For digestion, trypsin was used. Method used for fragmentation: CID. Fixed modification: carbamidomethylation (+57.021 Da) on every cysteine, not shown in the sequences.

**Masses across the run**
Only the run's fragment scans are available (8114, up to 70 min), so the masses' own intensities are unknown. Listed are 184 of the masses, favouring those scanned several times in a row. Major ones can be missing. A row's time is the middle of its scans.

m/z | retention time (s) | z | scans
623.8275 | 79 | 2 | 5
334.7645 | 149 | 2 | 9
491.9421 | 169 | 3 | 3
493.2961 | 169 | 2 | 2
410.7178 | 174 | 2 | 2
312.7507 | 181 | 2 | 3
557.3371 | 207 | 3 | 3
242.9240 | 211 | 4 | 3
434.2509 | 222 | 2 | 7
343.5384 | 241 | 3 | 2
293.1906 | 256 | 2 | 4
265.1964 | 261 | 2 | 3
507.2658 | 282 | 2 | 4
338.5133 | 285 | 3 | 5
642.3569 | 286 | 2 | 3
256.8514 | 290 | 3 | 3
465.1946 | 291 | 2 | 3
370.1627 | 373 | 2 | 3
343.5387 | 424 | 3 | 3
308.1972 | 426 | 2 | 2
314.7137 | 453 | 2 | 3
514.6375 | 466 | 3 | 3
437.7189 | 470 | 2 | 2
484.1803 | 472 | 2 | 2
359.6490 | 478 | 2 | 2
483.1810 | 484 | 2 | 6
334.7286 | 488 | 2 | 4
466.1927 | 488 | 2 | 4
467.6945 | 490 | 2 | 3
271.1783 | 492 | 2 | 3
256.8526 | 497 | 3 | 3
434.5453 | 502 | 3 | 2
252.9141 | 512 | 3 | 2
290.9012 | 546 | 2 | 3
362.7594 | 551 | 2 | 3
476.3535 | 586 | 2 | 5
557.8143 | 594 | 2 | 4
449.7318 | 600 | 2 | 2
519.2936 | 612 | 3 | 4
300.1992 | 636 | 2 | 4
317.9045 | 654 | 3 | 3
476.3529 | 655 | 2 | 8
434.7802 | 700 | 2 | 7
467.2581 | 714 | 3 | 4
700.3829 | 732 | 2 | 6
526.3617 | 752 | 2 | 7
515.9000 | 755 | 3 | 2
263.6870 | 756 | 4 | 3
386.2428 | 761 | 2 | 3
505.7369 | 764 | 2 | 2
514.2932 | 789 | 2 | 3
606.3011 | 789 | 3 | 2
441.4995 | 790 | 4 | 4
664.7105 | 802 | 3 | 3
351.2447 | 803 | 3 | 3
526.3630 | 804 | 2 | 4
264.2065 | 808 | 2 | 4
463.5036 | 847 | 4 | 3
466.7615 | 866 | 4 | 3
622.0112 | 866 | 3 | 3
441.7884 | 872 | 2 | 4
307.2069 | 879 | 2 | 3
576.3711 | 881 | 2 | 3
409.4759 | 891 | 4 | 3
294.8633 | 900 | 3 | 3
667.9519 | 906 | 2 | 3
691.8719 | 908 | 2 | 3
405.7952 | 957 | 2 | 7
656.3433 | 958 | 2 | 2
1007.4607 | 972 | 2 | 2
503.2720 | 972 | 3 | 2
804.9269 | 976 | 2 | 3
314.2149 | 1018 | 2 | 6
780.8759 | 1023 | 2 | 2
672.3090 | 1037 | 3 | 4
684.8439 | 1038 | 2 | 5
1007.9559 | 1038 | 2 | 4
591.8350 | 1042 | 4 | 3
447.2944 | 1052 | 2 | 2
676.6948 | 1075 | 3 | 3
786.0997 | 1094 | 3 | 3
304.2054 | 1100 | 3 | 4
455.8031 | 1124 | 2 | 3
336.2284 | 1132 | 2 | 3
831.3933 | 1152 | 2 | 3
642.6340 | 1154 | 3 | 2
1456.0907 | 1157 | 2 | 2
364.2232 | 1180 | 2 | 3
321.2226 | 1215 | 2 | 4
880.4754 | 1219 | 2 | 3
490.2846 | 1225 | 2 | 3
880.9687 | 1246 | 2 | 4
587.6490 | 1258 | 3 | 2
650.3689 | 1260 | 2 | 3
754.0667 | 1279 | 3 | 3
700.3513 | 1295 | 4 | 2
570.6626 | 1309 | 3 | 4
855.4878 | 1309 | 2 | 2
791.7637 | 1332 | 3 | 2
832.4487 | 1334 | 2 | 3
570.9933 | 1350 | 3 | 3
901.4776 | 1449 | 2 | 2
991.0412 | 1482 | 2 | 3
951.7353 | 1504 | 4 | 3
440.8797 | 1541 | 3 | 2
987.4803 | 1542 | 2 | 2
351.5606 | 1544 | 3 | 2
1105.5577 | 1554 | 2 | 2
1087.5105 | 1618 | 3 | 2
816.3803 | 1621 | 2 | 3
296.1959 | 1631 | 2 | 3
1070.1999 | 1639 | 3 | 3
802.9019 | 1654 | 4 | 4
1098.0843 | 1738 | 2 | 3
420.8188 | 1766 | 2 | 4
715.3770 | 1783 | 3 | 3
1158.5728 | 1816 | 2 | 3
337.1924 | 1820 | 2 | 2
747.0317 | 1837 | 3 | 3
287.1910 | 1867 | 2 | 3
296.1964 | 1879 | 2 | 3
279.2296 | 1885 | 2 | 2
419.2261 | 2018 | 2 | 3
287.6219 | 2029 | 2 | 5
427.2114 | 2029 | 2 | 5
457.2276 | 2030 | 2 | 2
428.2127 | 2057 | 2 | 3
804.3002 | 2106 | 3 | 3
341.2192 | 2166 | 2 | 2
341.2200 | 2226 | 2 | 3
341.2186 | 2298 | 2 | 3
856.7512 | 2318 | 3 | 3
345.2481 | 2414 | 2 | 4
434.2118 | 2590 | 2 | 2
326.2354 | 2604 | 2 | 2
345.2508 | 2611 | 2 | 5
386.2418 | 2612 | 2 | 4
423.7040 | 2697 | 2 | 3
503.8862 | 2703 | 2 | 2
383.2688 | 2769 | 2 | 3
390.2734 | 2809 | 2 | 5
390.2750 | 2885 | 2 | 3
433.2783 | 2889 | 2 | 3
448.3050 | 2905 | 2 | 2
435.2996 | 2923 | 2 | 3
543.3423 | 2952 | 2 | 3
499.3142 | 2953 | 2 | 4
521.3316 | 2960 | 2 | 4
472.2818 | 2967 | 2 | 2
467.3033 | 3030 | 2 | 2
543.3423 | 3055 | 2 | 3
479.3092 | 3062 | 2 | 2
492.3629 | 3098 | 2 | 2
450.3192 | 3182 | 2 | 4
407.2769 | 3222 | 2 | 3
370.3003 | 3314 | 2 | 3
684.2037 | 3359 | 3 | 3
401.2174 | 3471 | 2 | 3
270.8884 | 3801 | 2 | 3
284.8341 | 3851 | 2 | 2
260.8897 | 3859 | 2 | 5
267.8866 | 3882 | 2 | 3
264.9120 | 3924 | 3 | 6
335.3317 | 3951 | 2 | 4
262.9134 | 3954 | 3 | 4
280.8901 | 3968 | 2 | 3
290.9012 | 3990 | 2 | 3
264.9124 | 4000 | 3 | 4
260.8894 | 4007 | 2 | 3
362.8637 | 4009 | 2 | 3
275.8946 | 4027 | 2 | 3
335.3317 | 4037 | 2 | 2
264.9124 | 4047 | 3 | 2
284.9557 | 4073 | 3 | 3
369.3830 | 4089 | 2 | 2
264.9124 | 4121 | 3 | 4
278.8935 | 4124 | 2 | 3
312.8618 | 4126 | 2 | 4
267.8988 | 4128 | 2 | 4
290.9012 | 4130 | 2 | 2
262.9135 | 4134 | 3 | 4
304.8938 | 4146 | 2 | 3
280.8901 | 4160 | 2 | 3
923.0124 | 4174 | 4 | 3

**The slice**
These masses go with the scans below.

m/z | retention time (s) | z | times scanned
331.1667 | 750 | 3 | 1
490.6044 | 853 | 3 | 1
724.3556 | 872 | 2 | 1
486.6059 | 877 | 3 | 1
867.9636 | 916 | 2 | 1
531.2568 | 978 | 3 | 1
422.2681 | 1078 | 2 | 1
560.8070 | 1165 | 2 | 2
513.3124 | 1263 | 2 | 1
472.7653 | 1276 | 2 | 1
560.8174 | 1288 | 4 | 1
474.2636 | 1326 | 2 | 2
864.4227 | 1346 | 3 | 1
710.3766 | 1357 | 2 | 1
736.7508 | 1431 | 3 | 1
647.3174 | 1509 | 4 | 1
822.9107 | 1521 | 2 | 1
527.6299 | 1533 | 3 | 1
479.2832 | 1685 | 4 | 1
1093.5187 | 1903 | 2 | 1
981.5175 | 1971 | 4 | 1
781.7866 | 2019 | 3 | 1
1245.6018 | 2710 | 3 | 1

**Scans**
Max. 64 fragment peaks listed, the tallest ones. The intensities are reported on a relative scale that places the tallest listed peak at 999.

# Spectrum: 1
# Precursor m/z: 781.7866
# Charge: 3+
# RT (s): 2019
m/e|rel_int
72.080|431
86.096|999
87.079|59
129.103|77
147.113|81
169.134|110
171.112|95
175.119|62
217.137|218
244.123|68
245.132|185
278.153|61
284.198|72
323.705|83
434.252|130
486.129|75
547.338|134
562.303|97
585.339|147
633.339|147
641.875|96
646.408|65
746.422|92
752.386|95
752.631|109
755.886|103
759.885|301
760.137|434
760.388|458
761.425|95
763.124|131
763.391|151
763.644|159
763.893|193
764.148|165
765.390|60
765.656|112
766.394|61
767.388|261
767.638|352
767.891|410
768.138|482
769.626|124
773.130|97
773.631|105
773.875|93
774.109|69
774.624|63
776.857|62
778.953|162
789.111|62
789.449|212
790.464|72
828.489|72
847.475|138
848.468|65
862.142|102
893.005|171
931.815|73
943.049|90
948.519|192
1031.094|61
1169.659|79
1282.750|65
Best match: AVIFETRPALALITTIANVAMK
Match confidence: 99%
Next best: none found
Annotation: 147.113 is y(1), 278.153 is y(2), 562.303 is y(5), 633.339 is y(6), 746.422 is y(7), 847.475 is y(8), 948.519 is y(9), 171.112 is b(2), 284.198 is b(3), 1169.659 is b(11), 585.339 is b(11)^2+, 1282.750 is b(12), 641.875 is b(12)^2+, 129.103 is y(1)-H2O, 790.464 is b(15)-H2O^2+, 72.080 is immonium V, 86.096 is immonium L/I

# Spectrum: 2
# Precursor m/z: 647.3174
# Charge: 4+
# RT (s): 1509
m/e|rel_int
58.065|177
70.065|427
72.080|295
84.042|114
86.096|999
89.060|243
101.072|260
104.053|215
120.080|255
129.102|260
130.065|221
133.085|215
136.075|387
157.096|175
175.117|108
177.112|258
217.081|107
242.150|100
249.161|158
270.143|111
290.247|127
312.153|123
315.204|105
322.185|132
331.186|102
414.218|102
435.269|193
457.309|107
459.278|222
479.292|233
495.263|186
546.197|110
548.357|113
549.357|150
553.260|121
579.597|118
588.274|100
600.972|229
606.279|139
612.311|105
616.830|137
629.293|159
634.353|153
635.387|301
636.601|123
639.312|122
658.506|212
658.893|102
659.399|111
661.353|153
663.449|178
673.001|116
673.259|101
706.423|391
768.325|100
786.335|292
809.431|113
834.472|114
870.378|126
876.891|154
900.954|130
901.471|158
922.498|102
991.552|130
Best match: IYHGEDAPDERWPWQASLLFR
Match confidence: 90%
Next best: none found
Annotation: 175.117 is y(1), 322.185 is y(2), 435.269 is y(3), 548.357 is y(4), 635.387 is y(5), 706.423 is y(6), 834.472 is y(7), 900.954 is y(14)^2+, 600.972 is y(14)^3+, 414.218 is b(3), 786.335 is b(7), 876.891 is b(14)^2+, 768.325 is b(7)-H2O, 249.161 is a(2), 70.065 is immonium P, 86.096 is immonium L/I, 120.080 is immonium F, 136.075 is immonium Y

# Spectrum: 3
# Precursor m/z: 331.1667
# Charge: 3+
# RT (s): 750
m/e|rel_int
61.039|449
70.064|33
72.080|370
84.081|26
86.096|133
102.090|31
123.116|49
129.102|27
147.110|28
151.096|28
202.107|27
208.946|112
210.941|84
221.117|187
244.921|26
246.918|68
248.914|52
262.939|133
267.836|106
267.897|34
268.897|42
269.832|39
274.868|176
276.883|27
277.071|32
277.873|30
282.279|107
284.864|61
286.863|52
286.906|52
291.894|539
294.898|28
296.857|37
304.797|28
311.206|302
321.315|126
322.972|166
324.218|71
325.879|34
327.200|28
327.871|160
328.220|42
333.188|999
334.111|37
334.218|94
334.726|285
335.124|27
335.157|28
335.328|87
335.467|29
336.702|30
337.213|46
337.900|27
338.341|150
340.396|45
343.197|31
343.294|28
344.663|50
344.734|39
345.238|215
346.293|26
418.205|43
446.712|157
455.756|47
Best match: VGFHCFPK
Match confidence: 90%
Next best: none found
Annotation: 344.663 is y(5)^2+, 418.205 is y(6)^2+, 446.712 is y(7)^2+, 221.117 is b(4)^2+, 129.102 is a(2), 70.064 is immonium P, 72.080 is immonium V, 84.081 is immonium K-NH3

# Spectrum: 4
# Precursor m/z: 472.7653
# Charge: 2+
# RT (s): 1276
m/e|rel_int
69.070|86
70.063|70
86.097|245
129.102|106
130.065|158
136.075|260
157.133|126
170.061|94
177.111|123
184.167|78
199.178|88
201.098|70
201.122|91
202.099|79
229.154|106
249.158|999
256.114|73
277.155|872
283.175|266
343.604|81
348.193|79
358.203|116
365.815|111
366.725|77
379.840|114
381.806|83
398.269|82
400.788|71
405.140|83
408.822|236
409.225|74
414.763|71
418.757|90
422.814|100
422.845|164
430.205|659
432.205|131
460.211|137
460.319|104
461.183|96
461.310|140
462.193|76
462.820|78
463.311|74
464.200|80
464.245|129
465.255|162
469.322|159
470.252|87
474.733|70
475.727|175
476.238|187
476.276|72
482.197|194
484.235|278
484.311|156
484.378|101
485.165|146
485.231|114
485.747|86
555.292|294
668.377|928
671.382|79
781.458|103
Best match: YIIFFNK
Match confidence: 85%
Next best: another sequence or form [15%]
Annotation: 555.292 is y(4), 668.377 is y(5), 781.458 is y(6), 277.155 is b(2), 129.102 is y(1)-H2O, 249.158 is a(2), 464.245 is parent-NH3^2+, 86.097 is immonium L/I, 136.075 is immonium Y

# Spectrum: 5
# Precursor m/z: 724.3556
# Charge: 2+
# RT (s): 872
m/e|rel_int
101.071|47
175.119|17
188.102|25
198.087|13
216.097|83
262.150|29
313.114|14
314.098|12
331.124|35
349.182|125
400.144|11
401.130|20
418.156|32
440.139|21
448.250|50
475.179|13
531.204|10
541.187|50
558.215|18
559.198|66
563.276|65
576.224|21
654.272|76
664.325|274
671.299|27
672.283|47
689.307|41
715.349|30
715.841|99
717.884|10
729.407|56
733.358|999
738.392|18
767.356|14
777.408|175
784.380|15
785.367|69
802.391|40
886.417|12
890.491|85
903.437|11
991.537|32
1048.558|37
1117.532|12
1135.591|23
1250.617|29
Best match: QSDS[Dehydrated]GTLITDVSSR
Match confidence: 55%
Next best: QS[Dehydrated]DSGTLITDVSSR [10%]; QSDSGT[Dehydrated]LITDVSSR [10%]; another sequence or form [25%]
Annotation (first sequence): 175.119 is y(1), 262.150 is y(2), 349.182 is y(3), 448.250 is y(4), 563.276 is y(5), 664.325 is y(6), 777.408 is y(7), 890.491 is y(8), 991.537 is y(9), 1048.558 is y(10), 216.097 is b(2), 331.124 is b(3), 400.144 is b(4), 558.215 is b(6), 671.299 is b(7), 784.380 is b(8), 198.087 is b(2)-H2O, 313.114 is b(3)-H2O, 314.098 is b(3)-NH3, 440.139 is b(5)-NH3, 541.187 is b(6)-NH3, 654.272 is b(7)-NH3, 767.356 is b(8)-NH3, 101.071 is a(1), 188.102 is a(2), 715.349 is parent-H2O^2+, 715.841 is parent-NH3^2+

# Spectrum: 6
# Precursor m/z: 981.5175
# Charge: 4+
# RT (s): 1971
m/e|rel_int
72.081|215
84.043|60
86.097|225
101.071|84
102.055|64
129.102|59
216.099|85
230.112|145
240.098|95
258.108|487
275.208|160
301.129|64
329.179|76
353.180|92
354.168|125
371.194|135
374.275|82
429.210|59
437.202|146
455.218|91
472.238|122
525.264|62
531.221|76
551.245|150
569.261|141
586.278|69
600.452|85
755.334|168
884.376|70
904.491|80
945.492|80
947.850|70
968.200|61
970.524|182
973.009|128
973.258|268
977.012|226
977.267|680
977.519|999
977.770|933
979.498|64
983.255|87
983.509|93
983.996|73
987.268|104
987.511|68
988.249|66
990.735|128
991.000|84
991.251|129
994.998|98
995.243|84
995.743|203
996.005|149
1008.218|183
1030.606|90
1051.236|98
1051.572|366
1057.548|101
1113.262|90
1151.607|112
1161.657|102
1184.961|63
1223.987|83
Best match: QELTNWEIAQTVLVALHSSSPTQEVMEEATLIVKK
Match confidence: 90%
Next best: none found
Annotation: 275.208 is y(2), 374.275 is y(3), 600.452 is y(5), 1030.606 is y(9), 1161.657 is y(10), 945.492 is y(17)^2+, 1057.548 is y(19)^2+, 970.524 is y(27)^3+, 1008.218 is y(28)^3+, 1051.236 is y(29)^3+, 1113.262 is y(30)^3+, 1184.961 is y(32)^3+, 258.108 is b(2), 371.194 is b(3), 472.238 is b(4), 586.278 is b(5), 129.102 is y(1)-H2O, 240.098 is b(2)-H2O, 353.180 is b(3)-H2O, 354.168 is b(3)-NH3, 455.218 is b(4)-NH3, 569.261 is b(5)-NH3, 755.334 is b(6)-NH3, 884.376 is b(7)-NH3, 101.071 is a(1), 230.112 is a(2), 977.012 is parent-H2O^4+, 977.267 is parent-NH3^4+, 216.099 is internal TN, 301.129 is internal NW, 429.210 is internal WEI, 531.221 is internal TNWE, 72.081 is immonium V, 84.043 is immonium E-H2O, 86.097 is immonium L/I, 102.055 is immonium E, 977.519 is parent-NH3^4+ isotope, 977.770 is parent-NH3^4+ 2nd isotope

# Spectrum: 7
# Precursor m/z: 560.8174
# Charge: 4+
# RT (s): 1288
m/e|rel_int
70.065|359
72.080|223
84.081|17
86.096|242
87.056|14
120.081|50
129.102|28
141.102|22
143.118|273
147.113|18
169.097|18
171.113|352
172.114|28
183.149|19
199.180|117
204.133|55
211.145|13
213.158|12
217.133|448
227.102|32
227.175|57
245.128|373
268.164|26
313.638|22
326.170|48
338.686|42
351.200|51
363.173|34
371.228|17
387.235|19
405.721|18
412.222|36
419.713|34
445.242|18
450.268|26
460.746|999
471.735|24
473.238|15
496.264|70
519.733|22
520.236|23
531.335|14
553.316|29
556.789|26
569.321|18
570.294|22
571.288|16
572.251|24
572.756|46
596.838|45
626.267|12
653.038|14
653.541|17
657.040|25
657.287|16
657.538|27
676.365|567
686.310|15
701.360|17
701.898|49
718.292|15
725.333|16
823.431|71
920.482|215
Best match: NKDMHVIPLPLATVHEALNK
Match confidence: 90%
Next best: none found
Annotation: 147.113 is y(1), 405.721 is y(7)^2+, 596.838 is y(11)^2+, 701.898 is y(13)^2+, 626.267 is b(5), 313.638 is b(5)^2+, 725.333 is b(6), 363.173 is b(6)^2+, 419.713 is b(7)^2+, 129.102 is y(1)-H2O, 87.056 is a(1), 70.065 is immonium P, 72.080 is immonium V, 84.081 is immonium K-NH3, 86.096 is immonium L/I

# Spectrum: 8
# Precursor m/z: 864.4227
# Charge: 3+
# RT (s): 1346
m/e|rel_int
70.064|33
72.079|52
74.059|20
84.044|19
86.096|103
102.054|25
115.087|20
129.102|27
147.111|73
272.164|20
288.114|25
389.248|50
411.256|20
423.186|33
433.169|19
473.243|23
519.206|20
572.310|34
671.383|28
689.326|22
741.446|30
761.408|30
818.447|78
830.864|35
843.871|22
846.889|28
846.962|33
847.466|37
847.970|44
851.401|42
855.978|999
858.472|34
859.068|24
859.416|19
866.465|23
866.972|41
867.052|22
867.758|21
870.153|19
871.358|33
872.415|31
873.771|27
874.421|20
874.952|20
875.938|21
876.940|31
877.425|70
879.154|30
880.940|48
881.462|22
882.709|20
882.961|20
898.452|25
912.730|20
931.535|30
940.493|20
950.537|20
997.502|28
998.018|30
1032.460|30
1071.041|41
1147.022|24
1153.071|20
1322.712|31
Best match: ADTYFDNYRVGATGEIFVVNSPR
Match confidence: 90%
Next best: none found
Annotation: 473.243 is y(4), 572.310 is y(5), 671.383 is y(6), 818.447 is y(7), 931.535 is y(8), 882.961 is y(16)^2+, 997.502 is y(18)^2+, 1071.041 is y(19)^2+, 288.114 is b(3), 830.864 is b(15)^2+, 433.169 is b(4)-H2O, 70.064 is immonium P, 72.079 is immonium V, 74.059 is immonium T, 84.044 is immonium E-H2O, 86.096 is immonium L/I, 102.054 is immonium E

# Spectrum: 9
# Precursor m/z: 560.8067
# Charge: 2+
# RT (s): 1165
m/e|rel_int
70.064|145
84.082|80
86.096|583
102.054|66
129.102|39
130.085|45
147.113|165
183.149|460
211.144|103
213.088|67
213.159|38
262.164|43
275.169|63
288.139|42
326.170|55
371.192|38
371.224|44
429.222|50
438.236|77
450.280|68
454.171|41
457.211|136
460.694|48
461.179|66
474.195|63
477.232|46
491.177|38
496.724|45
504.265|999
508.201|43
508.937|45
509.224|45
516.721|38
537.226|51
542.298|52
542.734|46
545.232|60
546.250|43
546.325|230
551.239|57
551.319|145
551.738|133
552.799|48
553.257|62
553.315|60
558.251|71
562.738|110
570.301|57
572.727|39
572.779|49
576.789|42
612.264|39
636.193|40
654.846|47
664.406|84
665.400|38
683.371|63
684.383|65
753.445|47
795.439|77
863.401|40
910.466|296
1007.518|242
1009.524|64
Best match: LPDMILYQK
Match confidence: 99%
Next best: none found
Annotation: 147.113 is y(1), 275.169 is y(2), 438.236 is y(3), 551.319 is y(4), 664.406 is y(5), 795.439 is y(6), 910.466 is y(7), 1007.518 is y(8), 504.265 is y(8)^2+, 211.144 is b(2), 326.170 is b(3), 457.211 is b(4), 570.301 is b(5), 683.371 is b(6), 129.102 is y(1)-H2O, 130.085 is y(1)-NH3, 183.149 is a(2), 542.298 is a(5), 213.088 is internal PD, 70.064 is immonium P, 84.082 is immonium K-NH3, 86.096 is immonium L/I

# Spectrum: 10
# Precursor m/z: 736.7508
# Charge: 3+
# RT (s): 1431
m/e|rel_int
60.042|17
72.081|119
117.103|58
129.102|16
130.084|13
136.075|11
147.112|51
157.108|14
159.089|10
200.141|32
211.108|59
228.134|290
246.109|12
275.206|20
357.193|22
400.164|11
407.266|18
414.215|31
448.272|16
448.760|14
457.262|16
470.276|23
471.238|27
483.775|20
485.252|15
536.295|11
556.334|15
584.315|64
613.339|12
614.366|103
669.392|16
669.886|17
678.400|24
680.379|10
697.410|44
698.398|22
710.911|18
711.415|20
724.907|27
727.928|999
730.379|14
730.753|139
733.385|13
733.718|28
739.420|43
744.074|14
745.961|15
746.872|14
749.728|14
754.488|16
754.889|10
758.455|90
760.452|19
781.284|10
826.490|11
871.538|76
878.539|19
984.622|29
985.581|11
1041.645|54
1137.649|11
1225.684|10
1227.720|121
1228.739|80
Best match: RWLLSAVSASGTTETLKFLK
Match confidence: 90%
Next best: none found
Annotation: 147.112 is y(1), 407.266 is y(3), 878.539 is y(7), 1137.649 is y(10), 826.490 is b(7), 457.262 is b(8)^2+, 536.295 is b(10)^2+, 730.379 is b(14)^2+, 129.102 is y(1)-H2O, 130.084 is y(1)-NH3, 448.760 is b(8)-NH3^2+, 483.775 is b(9)-H2O^2+, 730.753 is parent-H2O^3+, 72.081 is immonium V, 159.089 is immonium W

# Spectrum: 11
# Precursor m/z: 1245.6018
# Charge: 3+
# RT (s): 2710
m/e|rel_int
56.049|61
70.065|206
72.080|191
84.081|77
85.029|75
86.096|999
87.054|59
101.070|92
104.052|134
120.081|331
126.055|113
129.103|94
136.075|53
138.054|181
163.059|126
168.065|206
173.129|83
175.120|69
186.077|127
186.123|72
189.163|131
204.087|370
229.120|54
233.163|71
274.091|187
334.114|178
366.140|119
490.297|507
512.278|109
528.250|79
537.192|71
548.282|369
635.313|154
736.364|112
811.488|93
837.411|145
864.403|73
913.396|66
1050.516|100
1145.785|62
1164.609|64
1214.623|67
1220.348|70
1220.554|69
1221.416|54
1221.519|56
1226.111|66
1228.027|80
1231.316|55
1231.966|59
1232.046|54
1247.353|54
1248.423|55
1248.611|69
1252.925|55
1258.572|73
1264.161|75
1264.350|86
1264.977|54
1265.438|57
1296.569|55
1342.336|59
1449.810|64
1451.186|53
Best match: ENMAYTVECLRDDIDILMEFLLNVTTSPEFR
Match confidence: 60%
Next best: another sequence or form [40%]
Annotation: 175.120 is y(1), 548.282 is y(4), 635.313 is y(5), 736.364 is y(6), 837.411 is y(7), 1050.516 is y(9), 913.396 is b(15)^2+, 1221.519 is b(20)-NH3^2+, 70.065 is immonium P, 72.080 is immonium V, 86.096 is immonium L/I, 87.054 is immonium N, 104.052 is immonium M, 120.081 is immonium F, 136.075 is immonium Y

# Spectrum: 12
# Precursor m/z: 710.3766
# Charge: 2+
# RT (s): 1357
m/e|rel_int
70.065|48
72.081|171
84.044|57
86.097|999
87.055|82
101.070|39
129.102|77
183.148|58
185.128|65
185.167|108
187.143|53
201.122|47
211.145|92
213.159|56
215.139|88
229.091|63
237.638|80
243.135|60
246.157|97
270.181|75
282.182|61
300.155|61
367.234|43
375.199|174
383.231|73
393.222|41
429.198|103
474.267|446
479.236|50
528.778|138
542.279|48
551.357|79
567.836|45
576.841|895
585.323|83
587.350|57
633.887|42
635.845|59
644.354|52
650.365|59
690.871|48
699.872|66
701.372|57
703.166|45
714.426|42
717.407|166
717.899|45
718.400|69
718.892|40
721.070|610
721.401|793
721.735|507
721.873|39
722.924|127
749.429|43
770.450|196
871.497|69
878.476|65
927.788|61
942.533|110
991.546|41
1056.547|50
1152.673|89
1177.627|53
Best match: IEGQ[Deamidated]LEVASVFAR
Match confidence: 85%
Next best: another sequence or form [15%]
Annotation: 246.157 is y(2), 393.222 is y(3), 650.365 is y(6), 749.429 is y(7), 878.476 is y(8), 991.546 is y(9), 1177.627 is y(11), 243.135 is b(2), 300.155 is b(3), 429.198 is b(4), 542.279 is b(5), 215.139 is a(2), 701.372 is parent-H2O^2+, 72.081 is immonium V, 84.044 is immonium E-H2O, 86.097 is immonium L/I

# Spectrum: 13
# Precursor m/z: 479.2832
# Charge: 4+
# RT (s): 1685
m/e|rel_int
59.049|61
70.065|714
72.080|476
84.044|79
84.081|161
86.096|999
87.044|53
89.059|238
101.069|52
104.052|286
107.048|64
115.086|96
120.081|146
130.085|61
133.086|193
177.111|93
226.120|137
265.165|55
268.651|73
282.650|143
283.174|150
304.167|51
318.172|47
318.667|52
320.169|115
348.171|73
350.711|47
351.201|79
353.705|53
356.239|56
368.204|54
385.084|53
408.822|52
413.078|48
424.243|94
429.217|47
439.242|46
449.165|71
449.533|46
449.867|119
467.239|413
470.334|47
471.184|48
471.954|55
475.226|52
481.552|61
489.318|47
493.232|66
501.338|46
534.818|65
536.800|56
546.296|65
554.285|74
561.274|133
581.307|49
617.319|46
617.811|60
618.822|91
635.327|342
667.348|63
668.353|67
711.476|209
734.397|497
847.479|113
Best match: YRFPAVLPQMPLQLIK
Match confidence: 99%
Next best: none found
Annotation: 501.338 is y(4), 711.476 is y(6), 356.239 is y(6)^2+, 320.169 is b(2), 467.239 is b(3), 282.650 is b(4)^2+, 635.327 is b(5), 318.172 is b(5)^2+, 734.397 is b(6), 847.479 is b(7), 424.243 is b(7)^2+, 536.800 is b(9)^2+, 130.085 is y(1)-NH3, 617.319 is b(5)-H2O, 439.242 is a(3), 226.120 is internal PQ, 70.065 is immonium P, 72.080 is immonium V, 84.044 is immonium Q-NH3, 84.081 is immonium K-NH3, 86.096 is immonium L/I, 101.069 is immonium Q, 104.052 is immonium M, 120.081 is immonium F

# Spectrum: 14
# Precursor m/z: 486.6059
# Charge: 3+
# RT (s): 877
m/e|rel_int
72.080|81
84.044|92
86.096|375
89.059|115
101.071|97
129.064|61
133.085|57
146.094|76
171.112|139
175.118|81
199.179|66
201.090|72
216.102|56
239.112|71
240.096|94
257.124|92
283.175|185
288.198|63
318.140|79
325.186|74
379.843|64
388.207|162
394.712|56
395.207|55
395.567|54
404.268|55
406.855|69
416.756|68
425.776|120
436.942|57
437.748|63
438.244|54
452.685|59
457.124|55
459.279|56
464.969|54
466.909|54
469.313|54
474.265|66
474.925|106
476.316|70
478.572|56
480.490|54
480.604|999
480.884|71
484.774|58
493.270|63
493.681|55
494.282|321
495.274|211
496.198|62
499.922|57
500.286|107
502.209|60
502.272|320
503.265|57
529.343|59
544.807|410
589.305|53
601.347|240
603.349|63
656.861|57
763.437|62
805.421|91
Best match: QQLTLVEVRSER
Match confidence: 99%
Next best: none found
Annotation: 175.118 is y(1), 388.207 is y(6)^2+, 494.282 is y(8)^2+, 544.807 is y(9)^2+, 601.347 is y(10)^2+, 257.124 is b(2), 656.861 is y(11)-NH3^2+, 239.112 is b(2)-H2O, 240.096 is b(2)-NH3, 101.071 is a(1), 480.604 is parent-H2O^3+, 72.080 is immonium V, 84.044 is immonium E-H2O, 86.096 is immonium L/I

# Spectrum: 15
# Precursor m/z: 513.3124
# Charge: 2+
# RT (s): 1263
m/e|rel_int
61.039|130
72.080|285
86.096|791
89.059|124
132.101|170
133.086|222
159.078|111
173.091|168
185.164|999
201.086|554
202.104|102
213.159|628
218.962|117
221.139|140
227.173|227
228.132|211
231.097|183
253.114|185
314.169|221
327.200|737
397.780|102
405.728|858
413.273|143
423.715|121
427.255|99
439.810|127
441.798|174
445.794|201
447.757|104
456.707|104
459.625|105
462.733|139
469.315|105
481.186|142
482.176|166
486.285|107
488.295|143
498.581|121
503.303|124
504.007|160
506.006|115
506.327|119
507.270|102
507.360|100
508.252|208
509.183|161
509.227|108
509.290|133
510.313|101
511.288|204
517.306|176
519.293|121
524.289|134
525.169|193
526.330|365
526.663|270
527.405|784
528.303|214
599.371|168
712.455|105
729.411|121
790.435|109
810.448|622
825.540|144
Best match: AELLLEPLK
Match confidence: 90%
Next best: none found
Annotation: 486.285 is y(4), 599.371 is y(5), 712.455 is y(6), 825.540 is y(7), 413.273 is y(7)^2+, 201.086 is b(2), 314.169 is b(3), 427.255 is b(4), 173.091 is a(2), 86.096 is immonium L/I

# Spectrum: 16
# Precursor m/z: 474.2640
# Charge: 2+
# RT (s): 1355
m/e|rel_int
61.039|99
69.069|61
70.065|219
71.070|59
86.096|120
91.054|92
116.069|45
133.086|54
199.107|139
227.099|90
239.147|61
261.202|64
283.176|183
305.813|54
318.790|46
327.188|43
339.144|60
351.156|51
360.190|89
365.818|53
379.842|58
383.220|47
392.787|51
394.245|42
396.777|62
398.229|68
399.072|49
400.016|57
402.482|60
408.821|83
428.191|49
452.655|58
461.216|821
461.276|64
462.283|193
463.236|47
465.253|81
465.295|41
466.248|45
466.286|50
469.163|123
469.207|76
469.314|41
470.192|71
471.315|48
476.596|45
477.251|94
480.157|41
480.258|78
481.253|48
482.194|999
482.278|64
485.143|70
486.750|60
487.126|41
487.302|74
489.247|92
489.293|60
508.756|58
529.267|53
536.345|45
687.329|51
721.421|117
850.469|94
Best match: none found

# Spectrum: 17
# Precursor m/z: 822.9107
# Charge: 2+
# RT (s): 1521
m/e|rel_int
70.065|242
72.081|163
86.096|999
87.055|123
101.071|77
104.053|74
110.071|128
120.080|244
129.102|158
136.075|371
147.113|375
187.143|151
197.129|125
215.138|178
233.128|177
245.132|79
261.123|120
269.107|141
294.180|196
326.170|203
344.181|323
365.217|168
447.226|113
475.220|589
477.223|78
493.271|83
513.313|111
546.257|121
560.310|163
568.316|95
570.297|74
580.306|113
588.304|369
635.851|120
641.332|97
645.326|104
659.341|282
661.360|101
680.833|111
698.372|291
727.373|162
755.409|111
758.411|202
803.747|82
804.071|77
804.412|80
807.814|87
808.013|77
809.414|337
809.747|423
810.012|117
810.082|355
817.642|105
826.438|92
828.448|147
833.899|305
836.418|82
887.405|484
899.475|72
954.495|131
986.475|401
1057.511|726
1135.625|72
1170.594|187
Best match: LTEMIAVCFSQAFK
Match confidence: 99%
Next best: none found
Annotation: 147.113 is y(1), 294.180 is y(2), 365.217 is y(3), 493.271 is y(4), 580.306 is y(5), 727.373 is y(6), 887.405 is y(7), 986.475 is y(8), 1057.511 is y(9), 1170.594 is y(10), 215.138 is b(2), 344.181 is b(3), 475.220 is b(4), 588.304 is b(5), 659.341 is b(6), 758.411 is b(7), 129.102 is y(1)-H2O, 197.129 is b(2)-H2O, 326.170 is b(3)-H2O, 570.297 is b(5)-H2O, 641.332 is b(6)-H2O, 187.143 is a(2), 447.226 is a(4), 560.310 is a(5), 245.132 is internal MI, 72.081 is immonium V, 86.096 is immonium L/I, 101.071 is immonium Q, 104.053 is immonium M, 120.080 is immonium F

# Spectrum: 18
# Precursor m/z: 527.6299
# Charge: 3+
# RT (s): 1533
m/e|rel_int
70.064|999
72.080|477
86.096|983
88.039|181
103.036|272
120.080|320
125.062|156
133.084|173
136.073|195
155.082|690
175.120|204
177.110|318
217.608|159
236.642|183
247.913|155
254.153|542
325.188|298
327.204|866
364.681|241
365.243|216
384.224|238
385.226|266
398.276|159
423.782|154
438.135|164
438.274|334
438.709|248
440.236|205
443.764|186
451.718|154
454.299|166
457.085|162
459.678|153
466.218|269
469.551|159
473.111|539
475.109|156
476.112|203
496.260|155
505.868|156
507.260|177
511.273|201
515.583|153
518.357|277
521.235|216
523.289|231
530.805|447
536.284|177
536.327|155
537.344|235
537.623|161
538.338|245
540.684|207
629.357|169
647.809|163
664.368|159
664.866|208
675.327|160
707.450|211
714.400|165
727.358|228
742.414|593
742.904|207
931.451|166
Best match: PGVALVLGFSEAHQR
Match confidence: 90%
Next best: none found
Annotation: 175.120 is y(1), 440.236 is y(3), 511.273 is y(4), 727.358 is y(6), 931.451 is y(8), 466.218 is y(8)^2+, 664.368 is y(12)^2+, 742.414 is y(14)^2+, 155.082 is b(2), 254.153 is b(3), 325.188 is b(4), 438.274 is b(5), 537.344 is b(6), 707.450 is b(8), 70.064 is immonium P, 72.080 is immonium V, 86.096 is immonium L/I, 120.080 is immonium F, 664.866 is y(12)^2+ isotope

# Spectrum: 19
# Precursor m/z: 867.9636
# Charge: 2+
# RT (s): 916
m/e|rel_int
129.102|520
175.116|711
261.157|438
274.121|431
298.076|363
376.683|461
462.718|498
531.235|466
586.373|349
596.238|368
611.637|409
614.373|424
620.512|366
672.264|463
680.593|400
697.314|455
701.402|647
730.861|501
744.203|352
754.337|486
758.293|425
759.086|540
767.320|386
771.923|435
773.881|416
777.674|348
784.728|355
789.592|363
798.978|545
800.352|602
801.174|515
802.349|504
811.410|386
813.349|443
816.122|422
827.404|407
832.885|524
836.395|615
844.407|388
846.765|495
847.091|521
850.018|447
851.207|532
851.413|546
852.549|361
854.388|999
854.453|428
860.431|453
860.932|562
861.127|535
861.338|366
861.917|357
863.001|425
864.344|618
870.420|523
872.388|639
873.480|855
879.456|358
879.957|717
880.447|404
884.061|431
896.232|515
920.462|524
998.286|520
Best match: KVCLLSYASLCHKR
Match confidence: 60%
Next best: another sequence or form [40%]
Annotation: 175.116 is y(1), 614.373 is b(5), 701.402 is b(6), 586.373 is a(5)

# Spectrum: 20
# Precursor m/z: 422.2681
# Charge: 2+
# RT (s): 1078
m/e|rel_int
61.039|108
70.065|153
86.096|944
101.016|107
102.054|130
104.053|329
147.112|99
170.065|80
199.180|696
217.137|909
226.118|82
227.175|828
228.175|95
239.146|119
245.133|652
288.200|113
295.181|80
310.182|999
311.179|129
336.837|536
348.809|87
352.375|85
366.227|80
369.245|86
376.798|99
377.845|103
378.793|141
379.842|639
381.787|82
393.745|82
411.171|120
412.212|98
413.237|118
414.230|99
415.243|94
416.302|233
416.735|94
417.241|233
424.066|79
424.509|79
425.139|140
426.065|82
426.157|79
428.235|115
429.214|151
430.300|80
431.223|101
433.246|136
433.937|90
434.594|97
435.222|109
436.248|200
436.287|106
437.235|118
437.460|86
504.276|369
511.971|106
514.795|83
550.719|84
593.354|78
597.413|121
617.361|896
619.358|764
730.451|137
Best match: LLLSEIR
Match confidence: 98%
Next best: none found
Annotation: 288.200 is y(2), 417.241 is y(3), 504.276 is y(4), 617.361 is y(5), 730.451 is y(6), 227.175 is b(2), 199.180 is a(2), 86.096 is immonium L/I, 102.054 is immonium E

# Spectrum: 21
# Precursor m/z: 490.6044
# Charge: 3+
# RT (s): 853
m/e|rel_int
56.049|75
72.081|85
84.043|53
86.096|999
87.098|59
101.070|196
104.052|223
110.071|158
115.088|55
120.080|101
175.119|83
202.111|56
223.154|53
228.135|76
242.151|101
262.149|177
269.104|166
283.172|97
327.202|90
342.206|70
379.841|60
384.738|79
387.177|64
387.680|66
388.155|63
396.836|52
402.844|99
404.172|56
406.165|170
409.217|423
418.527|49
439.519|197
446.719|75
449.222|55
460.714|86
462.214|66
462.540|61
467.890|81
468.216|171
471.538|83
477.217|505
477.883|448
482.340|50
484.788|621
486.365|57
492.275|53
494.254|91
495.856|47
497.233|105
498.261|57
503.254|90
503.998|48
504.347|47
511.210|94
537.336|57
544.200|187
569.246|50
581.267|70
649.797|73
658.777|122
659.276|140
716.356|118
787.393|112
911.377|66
Best match: IQVTIQAGDQAPTK
Match confidence: 60%
Next best: another sequence or form [40%]
Annotation: 716.356 is y(7), 787.393 is y(8), 242.151 is b(2), 327.202 is y(3)-H2O, 449.222 is y(9)-H2O^2+, 537.336 is b(5)-H2O, 72.081 is immonium V, 84.043 is immonium Q-NH3, 86.096 is immonium L/I, 101.070 is immonium Q, 87.098 is immonium L/I isotope

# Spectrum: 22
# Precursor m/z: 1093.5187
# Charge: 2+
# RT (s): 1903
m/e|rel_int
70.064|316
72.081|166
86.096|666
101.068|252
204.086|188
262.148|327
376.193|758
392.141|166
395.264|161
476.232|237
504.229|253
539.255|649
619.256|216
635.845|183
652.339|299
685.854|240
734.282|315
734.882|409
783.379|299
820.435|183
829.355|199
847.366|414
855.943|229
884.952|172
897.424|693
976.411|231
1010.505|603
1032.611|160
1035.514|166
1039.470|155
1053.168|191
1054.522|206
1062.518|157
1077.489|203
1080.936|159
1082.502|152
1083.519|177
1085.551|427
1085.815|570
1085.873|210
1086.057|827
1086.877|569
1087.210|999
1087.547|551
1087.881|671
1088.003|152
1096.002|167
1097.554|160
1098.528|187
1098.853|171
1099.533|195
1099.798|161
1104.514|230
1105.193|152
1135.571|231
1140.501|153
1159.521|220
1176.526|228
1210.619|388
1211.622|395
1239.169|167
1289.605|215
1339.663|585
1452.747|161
Best match: SSSEIDDIETVINMLYNSR
Match confidence: 99%
Next best: none found
Annotation: 262.148 is y(2), 376.193 is y(3), 539.255 is y(4), 652.339 is y(5), 783.379 is y(6), 897.424 is y(7), 1010.505 is y(8), 1210.619 is y(10), 1339.663 is y(11), 1452.747 is y(12), 504.229 is b(5), 619.256 is b(6), 734.282 is b(7), 847.366 is b(8), 976.411 is b(9), 1176.526 is b(11), 1289.605 is b(12), 829.355 is b(8)-H2O, 476.232 is a(5), 72.081 is immonium V, 86.096 is immonium L/I, 1211.622 is y(10) isotope

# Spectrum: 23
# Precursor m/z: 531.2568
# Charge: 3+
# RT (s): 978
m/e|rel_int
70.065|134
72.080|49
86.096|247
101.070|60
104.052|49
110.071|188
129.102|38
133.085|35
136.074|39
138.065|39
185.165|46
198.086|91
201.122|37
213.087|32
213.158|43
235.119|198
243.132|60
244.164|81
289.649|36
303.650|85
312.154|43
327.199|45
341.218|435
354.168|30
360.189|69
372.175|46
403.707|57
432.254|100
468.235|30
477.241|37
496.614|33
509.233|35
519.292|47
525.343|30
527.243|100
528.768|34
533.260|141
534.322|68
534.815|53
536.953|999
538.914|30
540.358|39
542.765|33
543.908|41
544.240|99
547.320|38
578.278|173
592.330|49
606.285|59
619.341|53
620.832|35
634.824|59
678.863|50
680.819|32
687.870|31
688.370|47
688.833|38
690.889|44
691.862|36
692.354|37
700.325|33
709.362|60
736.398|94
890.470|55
Best match: GSAPDVPMQNYGSLR
Match confidence: 90%
Next best: none found
Annotation: 432.254 is y(4), 709.362 is y(6), 533.260 is y(9)^2+, 688.833 is y(12)^2+, 527.243 is b(6), 289.649 is y(5)-NH3^2+, 198.086 is b(3)-H2O, 509.233 is b(6)-H2O, 606.285 is b(7)-H2O, 312.154 is internal PDV, 70.065 is immonium P, 72.080 is immonium V, 86.096 is immonium L/I, 101.070 is immonium Q, 104.052 is immonium M, 136.074 is immonium Y

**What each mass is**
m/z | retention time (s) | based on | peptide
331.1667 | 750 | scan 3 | VGFHCFPK
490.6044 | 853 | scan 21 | IQVTIQAGDQAPTK (uncertain)
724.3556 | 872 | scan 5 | QSDS[Dehydrated]GTLITDVSSR (uncertain)
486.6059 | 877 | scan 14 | QQLTLVEVRSER
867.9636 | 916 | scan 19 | KVCLLSYASLCHKR (uncertain)
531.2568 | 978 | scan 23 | GSAPDVPMQNYGSLR
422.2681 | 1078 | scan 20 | LLLSEIR
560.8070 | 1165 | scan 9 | LPDMILYQK
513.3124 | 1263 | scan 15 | AELLLEPLK
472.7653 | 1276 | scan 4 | YIIFFNK
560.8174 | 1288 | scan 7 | NKDMHVIPLPLATVHEALNK
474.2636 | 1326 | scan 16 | unknown
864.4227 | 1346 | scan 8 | ADTYFDNYRVGATGEIFVVNSPR
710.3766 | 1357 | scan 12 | IEGQ[Deamidated]LEVASVFAR
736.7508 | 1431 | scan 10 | RWLLSAVSASGTTETLKFLK
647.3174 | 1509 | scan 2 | IYHGEDAPDERWPWQASLLFR
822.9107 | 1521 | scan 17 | LTEMIAVCFSQAFK
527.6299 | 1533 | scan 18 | PGVALVLGFSEAHQR
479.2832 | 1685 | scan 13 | YRFPAVLPQMPLQLIK
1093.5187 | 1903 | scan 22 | SSSEIDDIETVINMLYNSR
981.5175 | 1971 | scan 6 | QELTNWEIAQTVLVALHSSSPTQEVMEEATLIVKK
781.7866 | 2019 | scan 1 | AVIFETRPALALITTIANVAMK
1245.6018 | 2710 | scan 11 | ENMAYTVECLRDDIDILMEFLLNVTTSPEFR (uncertain)